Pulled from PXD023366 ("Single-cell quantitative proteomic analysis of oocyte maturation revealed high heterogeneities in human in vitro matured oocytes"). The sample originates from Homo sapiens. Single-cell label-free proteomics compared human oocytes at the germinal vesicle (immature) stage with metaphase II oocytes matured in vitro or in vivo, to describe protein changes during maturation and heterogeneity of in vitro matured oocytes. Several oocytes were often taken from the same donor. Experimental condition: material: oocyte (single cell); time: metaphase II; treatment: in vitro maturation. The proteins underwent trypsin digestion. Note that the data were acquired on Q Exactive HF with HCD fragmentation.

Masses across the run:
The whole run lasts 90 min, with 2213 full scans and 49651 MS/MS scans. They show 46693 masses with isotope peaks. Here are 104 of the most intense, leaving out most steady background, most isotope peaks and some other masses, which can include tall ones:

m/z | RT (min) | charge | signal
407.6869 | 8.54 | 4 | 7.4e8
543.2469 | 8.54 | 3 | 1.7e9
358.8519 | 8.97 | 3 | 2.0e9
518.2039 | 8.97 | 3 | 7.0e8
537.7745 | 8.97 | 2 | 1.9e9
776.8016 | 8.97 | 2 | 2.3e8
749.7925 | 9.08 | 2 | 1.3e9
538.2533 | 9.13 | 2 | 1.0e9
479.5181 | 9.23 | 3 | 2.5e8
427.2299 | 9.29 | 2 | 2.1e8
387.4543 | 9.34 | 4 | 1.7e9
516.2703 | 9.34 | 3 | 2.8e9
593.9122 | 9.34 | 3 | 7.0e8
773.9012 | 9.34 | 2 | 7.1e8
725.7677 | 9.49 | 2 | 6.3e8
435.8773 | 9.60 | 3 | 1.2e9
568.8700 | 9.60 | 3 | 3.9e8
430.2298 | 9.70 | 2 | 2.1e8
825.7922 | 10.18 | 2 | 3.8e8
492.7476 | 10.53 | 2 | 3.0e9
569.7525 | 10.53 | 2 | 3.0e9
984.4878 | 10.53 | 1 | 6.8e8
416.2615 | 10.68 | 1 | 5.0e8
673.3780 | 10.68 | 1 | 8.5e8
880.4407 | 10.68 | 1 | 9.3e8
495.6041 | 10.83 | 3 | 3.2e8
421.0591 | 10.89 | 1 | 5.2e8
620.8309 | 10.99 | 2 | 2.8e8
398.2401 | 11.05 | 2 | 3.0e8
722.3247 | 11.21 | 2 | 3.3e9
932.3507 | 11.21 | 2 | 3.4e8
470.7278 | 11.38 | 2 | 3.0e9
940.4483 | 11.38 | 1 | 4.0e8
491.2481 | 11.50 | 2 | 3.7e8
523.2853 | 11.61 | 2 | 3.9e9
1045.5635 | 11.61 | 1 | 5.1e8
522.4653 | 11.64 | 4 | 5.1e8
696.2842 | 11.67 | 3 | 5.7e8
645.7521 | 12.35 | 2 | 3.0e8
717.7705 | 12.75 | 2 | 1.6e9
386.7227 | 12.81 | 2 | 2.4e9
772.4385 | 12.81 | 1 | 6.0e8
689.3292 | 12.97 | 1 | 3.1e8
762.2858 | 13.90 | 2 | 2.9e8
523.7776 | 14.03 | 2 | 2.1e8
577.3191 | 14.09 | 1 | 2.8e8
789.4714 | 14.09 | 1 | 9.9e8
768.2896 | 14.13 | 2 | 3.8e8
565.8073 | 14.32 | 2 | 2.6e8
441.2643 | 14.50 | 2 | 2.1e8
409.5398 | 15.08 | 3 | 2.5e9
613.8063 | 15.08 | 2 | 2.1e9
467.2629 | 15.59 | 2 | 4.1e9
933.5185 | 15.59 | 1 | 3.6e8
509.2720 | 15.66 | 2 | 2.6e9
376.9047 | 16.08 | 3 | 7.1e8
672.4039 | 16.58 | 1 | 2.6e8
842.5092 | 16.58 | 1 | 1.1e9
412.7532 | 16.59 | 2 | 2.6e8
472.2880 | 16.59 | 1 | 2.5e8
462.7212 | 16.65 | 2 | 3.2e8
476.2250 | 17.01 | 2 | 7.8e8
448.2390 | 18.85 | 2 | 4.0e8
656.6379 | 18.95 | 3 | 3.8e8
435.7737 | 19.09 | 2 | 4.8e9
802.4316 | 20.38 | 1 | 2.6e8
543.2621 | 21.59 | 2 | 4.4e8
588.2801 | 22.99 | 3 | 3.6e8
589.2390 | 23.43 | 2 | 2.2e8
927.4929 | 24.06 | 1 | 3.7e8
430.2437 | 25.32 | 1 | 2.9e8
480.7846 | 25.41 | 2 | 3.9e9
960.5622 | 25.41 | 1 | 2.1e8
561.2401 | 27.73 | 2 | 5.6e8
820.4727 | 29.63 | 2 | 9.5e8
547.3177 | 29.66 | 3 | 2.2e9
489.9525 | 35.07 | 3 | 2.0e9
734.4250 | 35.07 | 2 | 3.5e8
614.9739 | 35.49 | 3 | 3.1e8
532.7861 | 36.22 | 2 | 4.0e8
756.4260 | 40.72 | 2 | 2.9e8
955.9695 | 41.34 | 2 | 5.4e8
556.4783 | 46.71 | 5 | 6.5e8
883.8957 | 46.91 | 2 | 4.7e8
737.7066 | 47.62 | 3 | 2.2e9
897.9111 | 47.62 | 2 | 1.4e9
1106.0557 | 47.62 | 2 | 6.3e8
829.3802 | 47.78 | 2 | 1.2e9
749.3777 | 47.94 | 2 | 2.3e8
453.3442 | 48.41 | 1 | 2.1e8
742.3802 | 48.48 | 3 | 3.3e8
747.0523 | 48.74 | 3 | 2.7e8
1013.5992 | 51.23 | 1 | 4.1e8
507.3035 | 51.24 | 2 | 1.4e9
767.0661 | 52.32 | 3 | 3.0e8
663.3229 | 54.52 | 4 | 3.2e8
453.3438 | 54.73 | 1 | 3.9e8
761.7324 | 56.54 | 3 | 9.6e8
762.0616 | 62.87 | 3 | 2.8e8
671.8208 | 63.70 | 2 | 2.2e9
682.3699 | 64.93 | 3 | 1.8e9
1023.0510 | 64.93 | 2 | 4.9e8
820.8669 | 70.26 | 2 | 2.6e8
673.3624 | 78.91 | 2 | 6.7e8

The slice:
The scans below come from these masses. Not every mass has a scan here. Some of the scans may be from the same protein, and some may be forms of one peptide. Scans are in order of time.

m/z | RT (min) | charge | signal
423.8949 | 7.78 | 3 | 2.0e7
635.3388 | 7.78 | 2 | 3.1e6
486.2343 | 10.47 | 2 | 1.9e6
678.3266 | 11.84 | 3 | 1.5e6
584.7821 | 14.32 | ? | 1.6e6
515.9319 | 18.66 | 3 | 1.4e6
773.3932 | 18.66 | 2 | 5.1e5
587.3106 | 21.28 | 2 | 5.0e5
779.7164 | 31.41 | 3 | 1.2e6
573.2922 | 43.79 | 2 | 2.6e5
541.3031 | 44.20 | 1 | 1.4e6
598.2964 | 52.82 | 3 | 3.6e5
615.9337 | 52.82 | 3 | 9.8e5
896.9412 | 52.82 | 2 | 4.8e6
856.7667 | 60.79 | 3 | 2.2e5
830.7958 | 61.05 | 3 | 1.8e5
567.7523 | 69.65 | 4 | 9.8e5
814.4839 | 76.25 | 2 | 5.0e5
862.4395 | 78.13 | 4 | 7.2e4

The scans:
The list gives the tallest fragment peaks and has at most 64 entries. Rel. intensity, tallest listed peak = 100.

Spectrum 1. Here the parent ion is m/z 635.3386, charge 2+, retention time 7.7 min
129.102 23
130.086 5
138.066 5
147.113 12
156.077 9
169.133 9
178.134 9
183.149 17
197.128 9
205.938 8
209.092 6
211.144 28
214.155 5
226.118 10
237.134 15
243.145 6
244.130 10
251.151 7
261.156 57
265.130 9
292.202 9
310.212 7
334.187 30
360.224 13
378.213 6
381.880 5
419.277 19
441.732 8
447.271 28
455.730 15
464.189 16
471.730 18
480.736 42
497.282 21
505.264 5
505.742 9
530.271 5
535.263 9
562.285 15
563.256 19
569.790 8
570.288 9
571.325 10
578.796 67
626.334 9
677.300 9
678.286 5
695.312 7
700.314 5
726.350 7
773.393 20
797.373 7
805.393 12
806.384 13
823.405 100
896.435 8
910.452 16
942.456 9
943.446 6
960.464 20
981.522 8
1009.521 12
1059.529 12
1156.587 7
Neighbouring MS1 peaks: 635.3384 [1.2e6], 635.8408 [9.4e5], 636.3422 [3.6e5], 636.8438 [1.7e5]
Match: IPVHPNDHVNK
Reliability: 99%
Fragment assignments:
mz,ion
129.102,y1-H2O
130.086,y1-NH3
147.113,y1
169.133,int(PV-CO)
183.149,a2
197.128,int(PV)
211.144,b2
237.134,int(VH)
243.145,y2-H2O
244.130,y2-NH3
261.156,y2
292.202,b3-H2O
310.212,b3
334.187,int(PVH)
360.224,y3
419.277,a4
447.271,b4
455.730,b8 2+
464.189,int(HPND)
471.730,y8-H2O 2+
480.736,y8 2+
497.282,y4
505.264,b9 2+
530.271,y9 2+
562.285,b10 2+
563.256,int(PNDHV)
569.790,y10-H2O 2+
570.288,y10-NH3 2+
578.796,y10 2+
626.334,precursor-H2O 2+
677.300,int(PNDHVN)
726.350,y6
773.393,b7
805.393,y7-H2O
806.384,y7-NH3
823.405,y7
910.452,b8
942.456,y8-H2O
943.446,y8-NH3
960.464,y8
981.522,a9
1009.521,b9
1059.529,y9
1156.587,y10

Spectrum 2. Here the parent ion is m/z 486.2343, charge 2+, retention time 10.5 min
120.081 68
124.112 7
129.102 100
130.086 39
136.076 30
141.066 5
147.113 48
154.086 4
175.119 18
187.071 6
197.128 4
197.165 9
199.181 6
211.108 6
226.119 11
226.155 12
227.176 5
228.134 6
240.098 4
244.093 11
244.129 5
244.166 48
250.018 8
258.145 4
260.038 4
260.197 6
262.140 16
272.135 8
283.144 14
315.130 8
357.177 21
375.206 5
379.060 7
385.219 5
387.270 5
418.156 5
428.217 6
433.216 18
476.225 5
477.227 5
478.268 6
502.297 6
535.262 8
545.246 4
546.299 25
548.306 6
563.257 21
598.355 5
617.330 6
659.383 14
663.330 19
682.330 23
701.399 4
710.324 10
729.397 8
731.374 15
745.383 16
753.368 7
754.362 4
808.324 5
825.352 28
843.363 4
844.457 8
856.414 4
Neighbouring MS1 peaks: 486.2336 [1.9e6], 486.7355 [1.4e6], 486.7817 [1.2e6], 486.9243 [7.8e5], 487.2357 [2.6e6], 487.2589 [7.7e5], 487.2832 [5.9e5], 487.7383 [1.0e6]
Match: RDFGSFDK
Reliability: 99%
Fragment assignments:
mz,ion
120.081,imm F
129.102,y1-H2O
130.086,y1-NH3
147.113,y1
244.129,y2-H2O
262.140,y2
272.135,b2
476.225,b4
477.227,precursor-H2O 2+
535.262,a5
545.246,b5-H2O
563.257,b5
682.330,a6
710.324,b6
808.324,b7-NH3
825.352,b7

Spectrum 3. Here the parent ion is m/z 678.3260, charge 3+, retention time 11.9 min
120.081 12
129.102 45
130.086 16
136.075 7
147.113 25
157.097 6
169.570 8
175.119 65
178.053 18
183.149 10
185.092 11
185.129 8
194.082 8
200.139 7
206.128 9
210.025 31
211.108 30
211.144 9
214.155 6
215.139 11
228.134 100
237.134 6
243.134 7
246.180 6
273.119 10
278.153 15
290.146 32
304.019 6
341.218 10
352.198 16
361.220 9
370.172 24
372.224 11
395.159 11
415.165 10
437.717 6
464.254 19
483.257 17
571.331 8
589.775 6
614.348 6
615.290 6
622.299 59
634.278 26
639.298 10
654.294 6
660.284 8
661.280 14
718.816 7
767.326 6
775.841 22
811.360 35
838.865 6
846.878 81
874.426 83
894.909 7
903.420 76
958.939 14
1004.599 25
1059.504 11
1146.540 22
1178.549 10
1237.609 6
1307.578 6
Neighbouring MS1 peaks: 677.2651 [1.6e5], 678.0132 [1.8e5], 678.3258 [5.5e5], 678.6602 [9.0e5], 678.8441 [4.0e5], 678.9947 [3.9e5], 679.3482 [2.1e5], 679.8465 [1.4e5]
Match: VQIAANEETQEREEQMK
Reliability: 99%
Fragment assignments:
mz,ion
129.102,y1-H2O
130.086,y1-NH3
147.113,y1
185.129,int(IA)
200.139,a2
211.108,b2-NH3
228.134,b2
278.153,y2
341.218,b3
589.775,y9 2+
654.294,y10 2+
718.816,y11 2+
767.326,y12-NH3 2+
775.841,y12 2+
811.360,y13 2+
846.878,y14 2+
894.909,y15-NH3 2+
903.420,y15 2+
958.939,y16-NH3 2+
1178.549,y9
1307.578,y10

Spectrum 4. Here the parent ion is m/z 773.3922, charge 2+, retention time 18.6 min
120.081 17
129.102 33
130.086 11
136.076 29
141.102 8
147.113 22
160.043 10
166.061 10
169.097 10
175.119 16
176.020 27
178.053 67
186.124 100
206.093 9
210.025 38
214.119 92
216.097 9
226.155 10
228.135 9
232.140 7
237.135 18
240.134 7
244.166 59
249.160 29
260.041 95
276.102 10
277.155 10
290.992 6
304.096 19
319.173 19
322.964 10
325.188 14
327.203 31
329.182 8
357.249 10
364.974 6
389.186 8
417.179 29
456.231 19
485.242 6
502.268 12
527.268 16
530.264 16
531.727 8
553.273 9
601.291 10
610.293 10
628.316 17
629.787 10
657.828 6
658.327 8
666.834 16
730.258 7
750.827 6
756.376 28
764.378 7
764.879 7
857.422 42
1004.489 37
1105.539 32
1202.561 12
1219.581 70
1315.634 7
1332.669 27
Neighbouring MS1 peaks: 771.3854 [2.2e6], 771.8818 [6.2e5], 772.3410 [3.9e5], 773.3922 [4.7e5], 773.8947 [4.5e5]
Match: NVINTFTQTAHSGR
Reliability: 99%
Fragment assignments:
mz,ion
120.081,imm F
175.119,y1
186.124,a2
214.119,b2
216.097,int(NT)
228.135,int(IN)
232.140,y2
319.173,y3
327.203,b3
329.182,int(INT)
456.231,y4
527.268,y5
553.273,y10 2+
601.291,y11-H2O 2+
610.293,y11 2+
628.316,y6
657.828,b12 2+
658.327,y12-NH3 2+
666.834,y12 2+
756.376,y7
764.879,precursor-NH3 2+
857.422,y8
1004.489,y9
1105.539,y10
1202.561,y11-NH3
1219.581,y11
1315.634,y12-NH3
1332.669,y12

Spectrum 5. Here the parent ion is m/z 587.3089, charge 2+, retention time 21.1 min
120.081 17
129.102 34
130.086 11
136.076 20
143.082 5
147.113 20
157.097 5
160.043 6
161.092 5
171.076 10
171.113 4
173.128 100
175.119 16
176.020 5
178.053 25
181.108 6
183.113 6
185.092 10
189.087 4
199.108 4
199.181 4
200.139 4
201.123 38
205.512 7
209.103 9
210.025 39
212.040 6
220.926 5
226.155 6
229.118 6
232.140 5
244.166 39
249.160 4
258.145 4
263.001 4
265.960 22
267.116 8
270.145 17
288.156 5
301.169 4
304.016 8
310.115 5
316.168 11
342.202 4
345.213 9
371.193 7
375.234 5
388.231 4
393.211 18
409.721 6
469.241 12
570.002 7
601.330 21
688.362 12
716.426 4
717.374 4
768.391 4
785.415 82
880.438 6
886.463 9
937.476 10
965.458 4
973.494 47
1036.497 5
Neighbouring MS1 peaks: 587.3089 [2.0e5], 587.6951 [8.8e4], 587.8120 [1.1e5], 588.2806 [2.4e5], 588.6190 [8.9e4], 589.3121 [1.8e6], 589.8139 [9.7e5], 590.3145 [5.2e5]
Match: SISTPSPESLR
Reliability: 99%
Fragment assignments:
mz,ion
157.097,int(PS-CO)
161.092,int(ST-CO)
171.076,int(ST-H2O)
171.113,int(TP-CO)
173.128,a2
175.119,y1
183.113,b2-H2O
185.092,int(PS)
189.087,int(ST)
199.108,int(TP)
201.123,b2
270.145,b3-H2O
288.156,b3
301.169,y5 2+
371.193,b4-H2O
375.234,y3
393.211,y7 2+
601.330,y5
688.362,y6
768.391,y7-NH3
785.415,y7
886.463,y8
973.494,y9

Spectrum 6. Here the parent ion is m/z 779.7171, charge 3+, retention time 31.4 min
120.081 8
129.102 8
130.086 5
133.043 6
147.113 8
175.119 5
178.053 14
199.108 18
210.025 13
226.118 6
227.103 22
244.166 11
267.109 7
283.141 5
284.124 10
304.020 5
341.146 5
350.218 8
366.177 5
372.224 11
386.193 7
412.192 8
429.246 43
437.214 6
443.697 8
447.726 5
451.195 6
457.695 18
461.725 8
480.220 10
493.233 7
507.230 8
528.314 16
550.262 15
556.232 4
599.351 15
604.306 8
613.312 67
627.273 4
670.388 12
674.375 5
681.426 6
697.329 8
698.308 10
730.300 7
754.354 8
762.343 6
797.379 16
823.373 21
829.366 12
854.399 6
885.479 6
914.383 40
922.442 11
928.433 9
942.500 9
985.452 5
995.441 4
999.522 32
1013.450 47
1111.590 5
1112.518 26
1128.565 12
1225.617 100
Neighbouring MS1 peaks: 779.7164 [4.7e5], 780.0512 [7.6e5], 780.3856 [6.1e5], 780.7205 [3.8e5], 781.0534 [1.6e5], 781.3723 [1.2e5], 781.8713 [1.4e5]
Match: SPHEVFGC(cam)VVPEGGSQAAVGPQK
Reliability: 99%
Fragment assignments:
mz,ion
120.081,imm F
129.102,y1-H2O
130.086,y1-NH3
133.043,imm C(cam)
147.113,y1
199.108,int(PE-CO)
226.118,int(PQ)
227.103,int(PE)
267.109,int(HE)
283.141,int(GPQ)
284.124,int(PEG)
341.146,int(PEGG)
366.177,int(HEV)
372.224,y3
429.246,y4
451.195,b4
457.695,b8 2+
507.230,b9 2+
528.314,y5
550.262,b5
556.232,int(PEGGSQ)
599.351,y6
604.306,y13-H2O 2+
613.312,y13 2+
670.388,y7
697.329,b6
754.354,b7
885.479,y9
914.383,b8
942.500,y10
985.452,a9
995.441,b9-H2O
999.522,y11
1013.450,b9
1112.518,b10
1128.565,y12
1225.617,y13

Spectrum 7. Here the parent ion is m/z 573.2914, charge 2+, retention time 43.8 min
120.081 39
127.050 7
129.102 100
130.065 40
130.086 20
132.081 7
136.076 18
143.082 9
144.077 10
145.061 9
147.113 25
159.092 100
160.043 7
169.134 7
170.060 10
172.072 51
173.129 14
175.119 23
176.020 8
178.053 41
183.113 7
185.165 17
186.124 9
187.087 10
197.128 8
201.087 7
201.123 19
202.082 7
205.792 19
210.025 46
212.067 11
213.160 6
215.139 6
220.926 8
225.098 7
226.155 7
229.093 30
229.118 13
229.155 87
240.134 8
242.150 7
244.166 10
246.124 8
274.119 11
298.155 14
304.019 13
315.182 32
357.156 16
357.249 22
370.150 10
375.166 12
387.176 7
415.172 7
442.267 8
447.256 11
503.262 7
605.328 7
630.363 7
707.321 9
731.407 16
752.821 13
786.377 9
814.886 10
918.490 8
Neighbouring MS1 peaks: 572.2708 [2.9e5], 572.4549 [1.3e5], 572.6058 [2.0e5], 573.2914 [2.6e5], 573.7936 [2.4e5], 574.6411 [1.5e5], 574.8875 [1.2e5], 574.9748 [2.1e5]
Match: NGGWTSWKPL
Reliability: 99%
Fragment assignments:
mz,ion
144.077,a2
159.092,imm W
172.072,b2
212.067,b3-NH3
229.093,b3
229.155,y2
357.156,int(WTS-H2O)
357.249,y3
375.166,int(WTS)
387.176,a4
415.172,b4
503.262,int(TSWK)
630.363,y5
731.407,y6

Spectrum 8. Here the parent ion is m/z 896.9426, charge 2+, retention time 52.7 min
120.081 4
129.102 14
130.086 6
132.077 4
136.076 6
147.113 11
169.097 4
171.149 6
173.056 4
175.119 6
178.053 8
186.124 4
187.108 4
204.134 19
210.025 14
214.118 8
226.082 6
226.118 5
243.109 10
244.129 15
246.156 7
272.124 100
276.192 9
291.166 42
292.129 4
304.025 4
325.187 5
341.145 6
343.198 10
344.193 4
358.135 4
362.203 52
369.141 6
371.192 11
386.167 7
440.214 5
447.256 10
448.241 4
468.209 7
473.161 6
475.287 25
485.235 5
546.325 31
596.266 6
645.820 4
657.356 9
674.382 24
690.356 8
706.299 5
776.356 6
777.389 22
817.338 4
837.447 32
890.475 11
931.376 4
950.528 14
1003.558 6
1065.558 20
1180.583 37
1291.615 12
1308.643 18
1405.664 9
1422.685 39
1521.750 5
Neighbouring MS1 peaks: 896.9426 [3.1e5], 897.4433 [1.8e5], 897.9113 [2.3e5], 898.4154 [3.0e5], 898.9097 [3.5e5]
Match: GDVVNQDDLYQALASGK
Reliability: 99%
Fragment assignments:
mz,ion
129.102,y1-H2O
130.086,y1-NH3
136.076,imm Y
147.113,y1
173.056,b2
186.124,y2-H2O
187.108,y2-NH3
204.134,y2
214.118,int(VN)
243.109,int(NQ)
244.129,a3
272.124,b3
291.166,y3
292.129,int(YQ)
343.198,a4
344.193,y4-H2O
358.135,int(NQD)
362.203,y4
371.192,b4
468.209,b5-NH3
473.161,int(NQDD)
475.287,y5
485.235,b5
546.325,y6
596.266,b6-NH3
645.820,y12-H2O 2+
657.356,y7-NH3
674.382,y7
837.447,y8
950.528,y9
1065.558,y10
1180.583,y11
1291.615,y12-NH3
1308.643,y12
1405.664,y13-NH3
1422.685,y13
1521.750,y14

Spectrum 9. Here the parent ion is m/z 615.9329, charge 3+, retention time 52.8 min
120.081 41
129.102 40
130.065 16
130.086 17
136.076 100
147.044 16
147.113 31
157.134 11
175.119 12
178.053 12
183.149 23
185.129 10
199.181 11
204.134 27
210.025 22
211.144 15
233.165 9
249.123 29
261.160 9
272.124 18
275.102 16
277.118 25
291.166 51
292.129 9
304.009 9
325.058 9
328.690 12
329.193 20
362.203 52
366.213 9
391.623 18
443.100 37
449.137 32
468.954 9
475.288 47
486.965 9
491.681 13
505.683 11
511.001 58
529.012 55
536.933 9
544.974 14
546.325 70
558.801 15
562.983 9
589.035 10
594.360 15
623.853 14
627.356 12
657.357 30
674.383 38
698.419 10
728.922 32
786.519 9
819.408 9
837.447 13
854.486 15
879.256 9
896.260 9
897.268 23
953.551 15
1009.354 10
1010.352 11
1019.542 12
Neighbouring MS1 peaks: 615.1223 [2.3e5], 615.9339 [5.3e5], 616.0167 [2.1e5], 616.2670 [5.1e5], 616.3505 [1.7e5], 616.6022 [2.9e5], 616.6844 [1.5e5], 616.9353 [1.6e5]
Relative to scan 8, this peptide measures about 52.91 Da heavier. The peaks in common include that scan's y1, y2, y3, y4, y5, y6, y7 and y8.
Match: GDVVNQDDLYQALASGK with an iron(III) ion in place of three protons (+52.911 Da); the site is not settled
Reliability: 90%
Fragment assignments:
mz,ion
129.102,y1-H2O
130.086,y1-NH3
136.076,imm Y
147.113,y1
204.134,y2
272.124,b3
291.166,y3
328.690,y7-H2O 2+
362.203,y4
475.288,y5
546.325,y6
657.357,y7-NH3
674.383,y7
837.447,y8
896.260,b8

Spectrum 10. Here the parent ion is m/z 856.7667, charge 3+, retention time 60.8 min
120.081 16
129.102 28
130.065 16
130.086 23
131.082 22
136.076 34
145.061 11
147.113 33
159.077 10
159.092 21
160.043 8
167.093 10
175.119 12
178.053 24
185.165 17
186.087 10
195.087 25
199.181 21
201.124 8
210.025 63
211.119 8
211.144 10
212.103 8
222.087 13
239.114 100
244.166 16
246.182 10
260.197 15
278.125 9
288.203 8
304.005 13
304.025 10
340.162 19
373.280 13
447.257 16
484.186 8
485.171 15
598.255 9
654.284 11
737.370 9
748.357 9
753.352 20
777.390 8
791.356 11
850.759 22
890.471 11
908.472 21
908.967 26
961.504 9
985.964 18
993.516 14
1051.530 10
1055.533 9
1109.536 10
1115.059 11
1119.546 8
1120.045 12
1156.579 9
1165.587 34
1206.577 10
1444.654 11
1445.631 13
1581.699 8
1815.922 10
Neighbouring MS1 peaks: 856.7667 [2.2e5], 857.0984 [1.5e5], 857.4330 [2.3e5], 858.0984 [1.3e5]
Match: THTQDAVPLTLGQEFSGYVQQVK and a sodium ion in place of a proton (+21.982 Da), position not fixed by the fragments
Reliability: 40%
Fragment assignments:
mz,ion
120.081,imm F
129.102,y1-H2O
130.086,y1-NH3
136.076,imm Y
145.061,int(SG)
147.113,y1
186.087,int(GQ)
211.119,a2
211.144,int(PL)
239.114,b2
246.182,y2
340.162,b3
654.284,b6
748.357,b14-H2O 2+
753.352,b7
777.390,y21 3+
850.759,precursor-H2O 3+
890.471,y8-H2O
908.472,y8
993.516,y18 2+
1115.059,y20 2+
1156.579,y21-H2O 2+
1165.587,y21 2+
1206.577,y10
1815.922,y16

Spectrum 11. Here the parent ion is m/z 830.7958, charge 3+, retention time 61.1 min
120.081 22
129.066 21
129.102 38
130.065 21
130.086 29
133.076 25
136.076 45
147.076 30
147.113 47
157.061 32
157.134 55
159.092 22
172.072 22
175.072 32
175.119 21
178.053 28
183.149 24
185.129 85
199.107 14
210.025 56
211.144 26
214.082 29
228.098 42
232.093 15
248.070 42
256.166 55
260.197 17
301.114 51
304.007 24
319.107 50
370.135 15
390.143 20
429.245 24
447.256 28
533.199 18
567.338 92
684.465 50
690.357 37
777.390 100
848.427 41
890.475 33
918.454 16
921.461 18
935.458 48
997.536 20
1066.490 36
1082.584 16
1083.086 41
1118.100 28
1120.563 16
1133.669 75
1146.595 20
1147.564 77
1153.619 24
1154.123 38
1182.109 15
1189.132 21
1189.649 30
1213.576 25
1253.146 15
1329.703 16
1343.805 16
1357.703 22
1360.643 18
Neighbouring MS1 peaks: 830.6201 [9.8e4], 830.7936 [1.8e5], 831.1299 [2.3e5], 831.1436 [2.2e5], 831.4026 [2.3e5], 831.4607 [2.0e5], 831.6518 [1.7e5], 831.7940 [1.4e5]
Match: IAAAGLDVTSPEPLPTNHPLLTLK plus a sodium ion in place of a proton (+21.982 Da), site not determined
Reliability: 40%
Fragment assignments:
mz,ion
129.102,y1-H2O
130.086,y1-NH3
147.113,y1
157.134,a2
185.129,b2
256.166,b3
260.197,y2
567.338,y10 2+
684.465,y6
997.536,y18 2+
1082.584,y20 2+
1083.086,y20 2+ 13C
1118.100,y21 2+
1133.669,y10
1147.564,b12
1153.619,y22 2+
1154.123,y22 2+ 13C
1189.132,y23 2+
1329.703,a14
1343.805,y12
1357.703,b14

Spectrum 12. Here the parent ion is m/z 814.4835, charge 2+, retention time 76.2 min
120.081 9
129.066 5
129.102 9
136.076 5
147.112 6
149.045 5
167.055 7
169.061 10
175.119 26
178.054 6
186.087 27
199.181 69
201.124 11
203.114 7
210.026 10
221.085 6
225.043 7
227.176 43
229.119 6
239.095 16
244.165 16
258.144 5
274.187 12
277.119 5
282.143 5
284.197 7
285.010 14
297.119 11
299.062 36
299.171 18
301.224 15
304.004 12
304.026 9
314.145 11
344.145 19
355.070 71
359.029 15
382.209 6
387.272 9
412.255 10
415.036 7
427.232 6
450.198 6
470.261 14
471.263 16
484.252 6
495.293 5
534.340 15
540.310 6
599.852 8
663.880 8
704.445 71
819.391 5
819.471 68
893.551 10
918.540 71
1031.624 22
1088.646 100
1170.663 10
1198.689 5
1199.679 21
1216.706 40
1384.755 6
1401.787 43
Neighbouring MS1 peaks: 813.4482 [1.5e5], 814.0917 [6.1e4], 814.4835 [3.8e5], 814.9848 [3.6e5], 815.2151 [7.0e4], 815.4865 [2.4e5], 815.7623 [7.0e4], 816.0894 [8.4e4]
Match: LIGQQGLVDGLFLVR
Reliability: 99%
Fragment assignments:
mz,ion
120.081,imm F
175.119,y1
186.087,int(GQ)
199.181,a2
227.176,b2
274.187,y2
284.197,b3
299.171,int(IGQ)
314.145,int(GQQ)
387.272,y3
412.255,b4
427.232,int(IGQQ)
534.340,y4
540.310,b5
599.852,y11-H2O 2+
663.880,y12-H2O 2+
704.445,y6
819.471,y7
918.540,y8
1031.624,y9
1088.646,y10
1198.689,y11-H2O
1199.679,y11-NH3
1216.706,y11
1384.755,y13-NH3
1401.787,y13

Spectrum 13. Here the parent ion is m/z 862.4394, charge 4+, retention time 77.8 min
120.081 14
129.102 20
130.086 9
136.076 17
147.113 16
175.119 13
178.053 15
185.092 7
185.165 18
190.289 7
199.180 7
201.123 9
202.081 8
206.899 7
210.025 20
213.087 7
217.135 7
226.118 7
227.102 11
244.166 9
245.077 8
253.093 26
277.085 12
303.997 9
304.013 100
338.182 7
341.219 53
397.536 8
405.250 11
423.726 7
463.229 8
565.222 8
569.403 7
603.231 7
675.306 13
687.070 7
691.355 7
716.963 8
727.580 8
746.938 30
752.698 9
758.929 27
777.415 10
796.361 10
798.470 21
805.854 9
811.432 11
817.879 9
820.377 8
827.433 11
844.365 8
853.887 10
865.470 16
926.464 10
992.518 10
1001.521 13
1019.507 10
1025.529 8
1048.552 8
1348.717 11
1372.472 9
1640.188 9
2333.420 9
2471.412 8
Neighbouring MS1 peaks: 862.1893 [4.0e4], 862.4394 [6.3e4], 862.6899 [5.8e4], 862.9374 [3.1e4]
Match: HDPLPDPLKVPPPLPDPSSIC(cam)M(ox)VDPEMLPPK as its M+2 isotope
Reliability: 90%
Fragment assignments:
mz,ion
129.102,y1-H2O
130.086,y1-NH3
147.113,y1
244.166,y2
253.093,b2
341.219,y3
405.250,int(PPPL)
463.229,b4
675.306,b6
758.929,b14 2+
811.432,y7
926.464,y8
1025.529,y9
1048.552,b20-NH3 2+

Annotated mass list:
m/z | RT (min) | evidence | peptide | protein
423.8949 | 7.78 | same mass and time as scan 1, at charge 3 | IPVHPNDHVNK | FH
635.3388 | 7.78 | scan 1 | IPVHPNDHVNK | FH
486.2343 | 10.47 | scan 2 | RDFGSFDK | SOD2
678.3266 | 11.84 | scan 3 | VQIAANEETQEREEQMK | NASP
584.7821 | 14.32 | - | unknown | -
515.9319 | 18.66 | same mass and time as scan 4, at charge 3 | NVINTFTQTAHSGR | FDXR
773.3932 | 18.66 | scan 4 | NVINTFTQTAHSGR | FDXR
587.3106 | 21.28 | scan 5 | SISTPSPESLR | EZHIP
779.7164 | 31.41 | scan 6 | SPHEVFGC(cam)VVPEGGSQAAVGPQK | EZHIP
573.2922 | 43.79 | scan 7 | NGGWTSWKPL | GRHPR
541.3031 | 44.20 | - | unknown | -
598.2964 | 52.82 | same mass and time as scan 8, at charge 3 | GDVVNQDDLYQALASGK | GRHPR
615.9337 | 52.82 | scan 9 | GDVVNQDDLYQALASGK with an iron(III) ion in place of three protons (+52.911 Da); the site is not settled | GRHPR
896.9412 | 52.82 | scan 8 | GDVVNQDDLYQALASGK | GRHPR
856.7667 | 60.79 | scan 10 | THTQDAVPLTLGQEFSGYVQQVK plus a sodium ion in place of a proton (+21.982 Da), site not determined (only a guess) | FH, if the peptide is right
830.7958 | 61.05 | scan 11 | IAAAGLDVTSPEPLPTNHPLLTLK with a sodium ion in place of a proton (+21.982 Da); the site is not settled (only a guess) | GRHPR, if the peptide is right
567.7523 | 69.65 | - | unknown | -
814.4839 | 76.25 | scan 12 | LIGQQGLVDGLFLVR | GRB7
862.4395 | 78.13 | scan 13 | HDPLPDPLKVPPPLPDPSSIC(cam)M(ox)VDPEMLPPK as its M+2 isotope | MAP1S

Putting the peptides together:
- Scans 5 and 6: 2 peptides of EZH inhibitory protein (EZHIP, Q86X51). These scans cover residues 105-127 and 460-470 of its 503 residues.
- Scans 7, 8 and 9: 2 peptides of Glyoxylate reductase/hydroxypyruvate reductase (GRHPR, Q9UBQ7). These scans cover residues 135-144 and 246-262 of its 328 residues. Scan 11 may belong here too.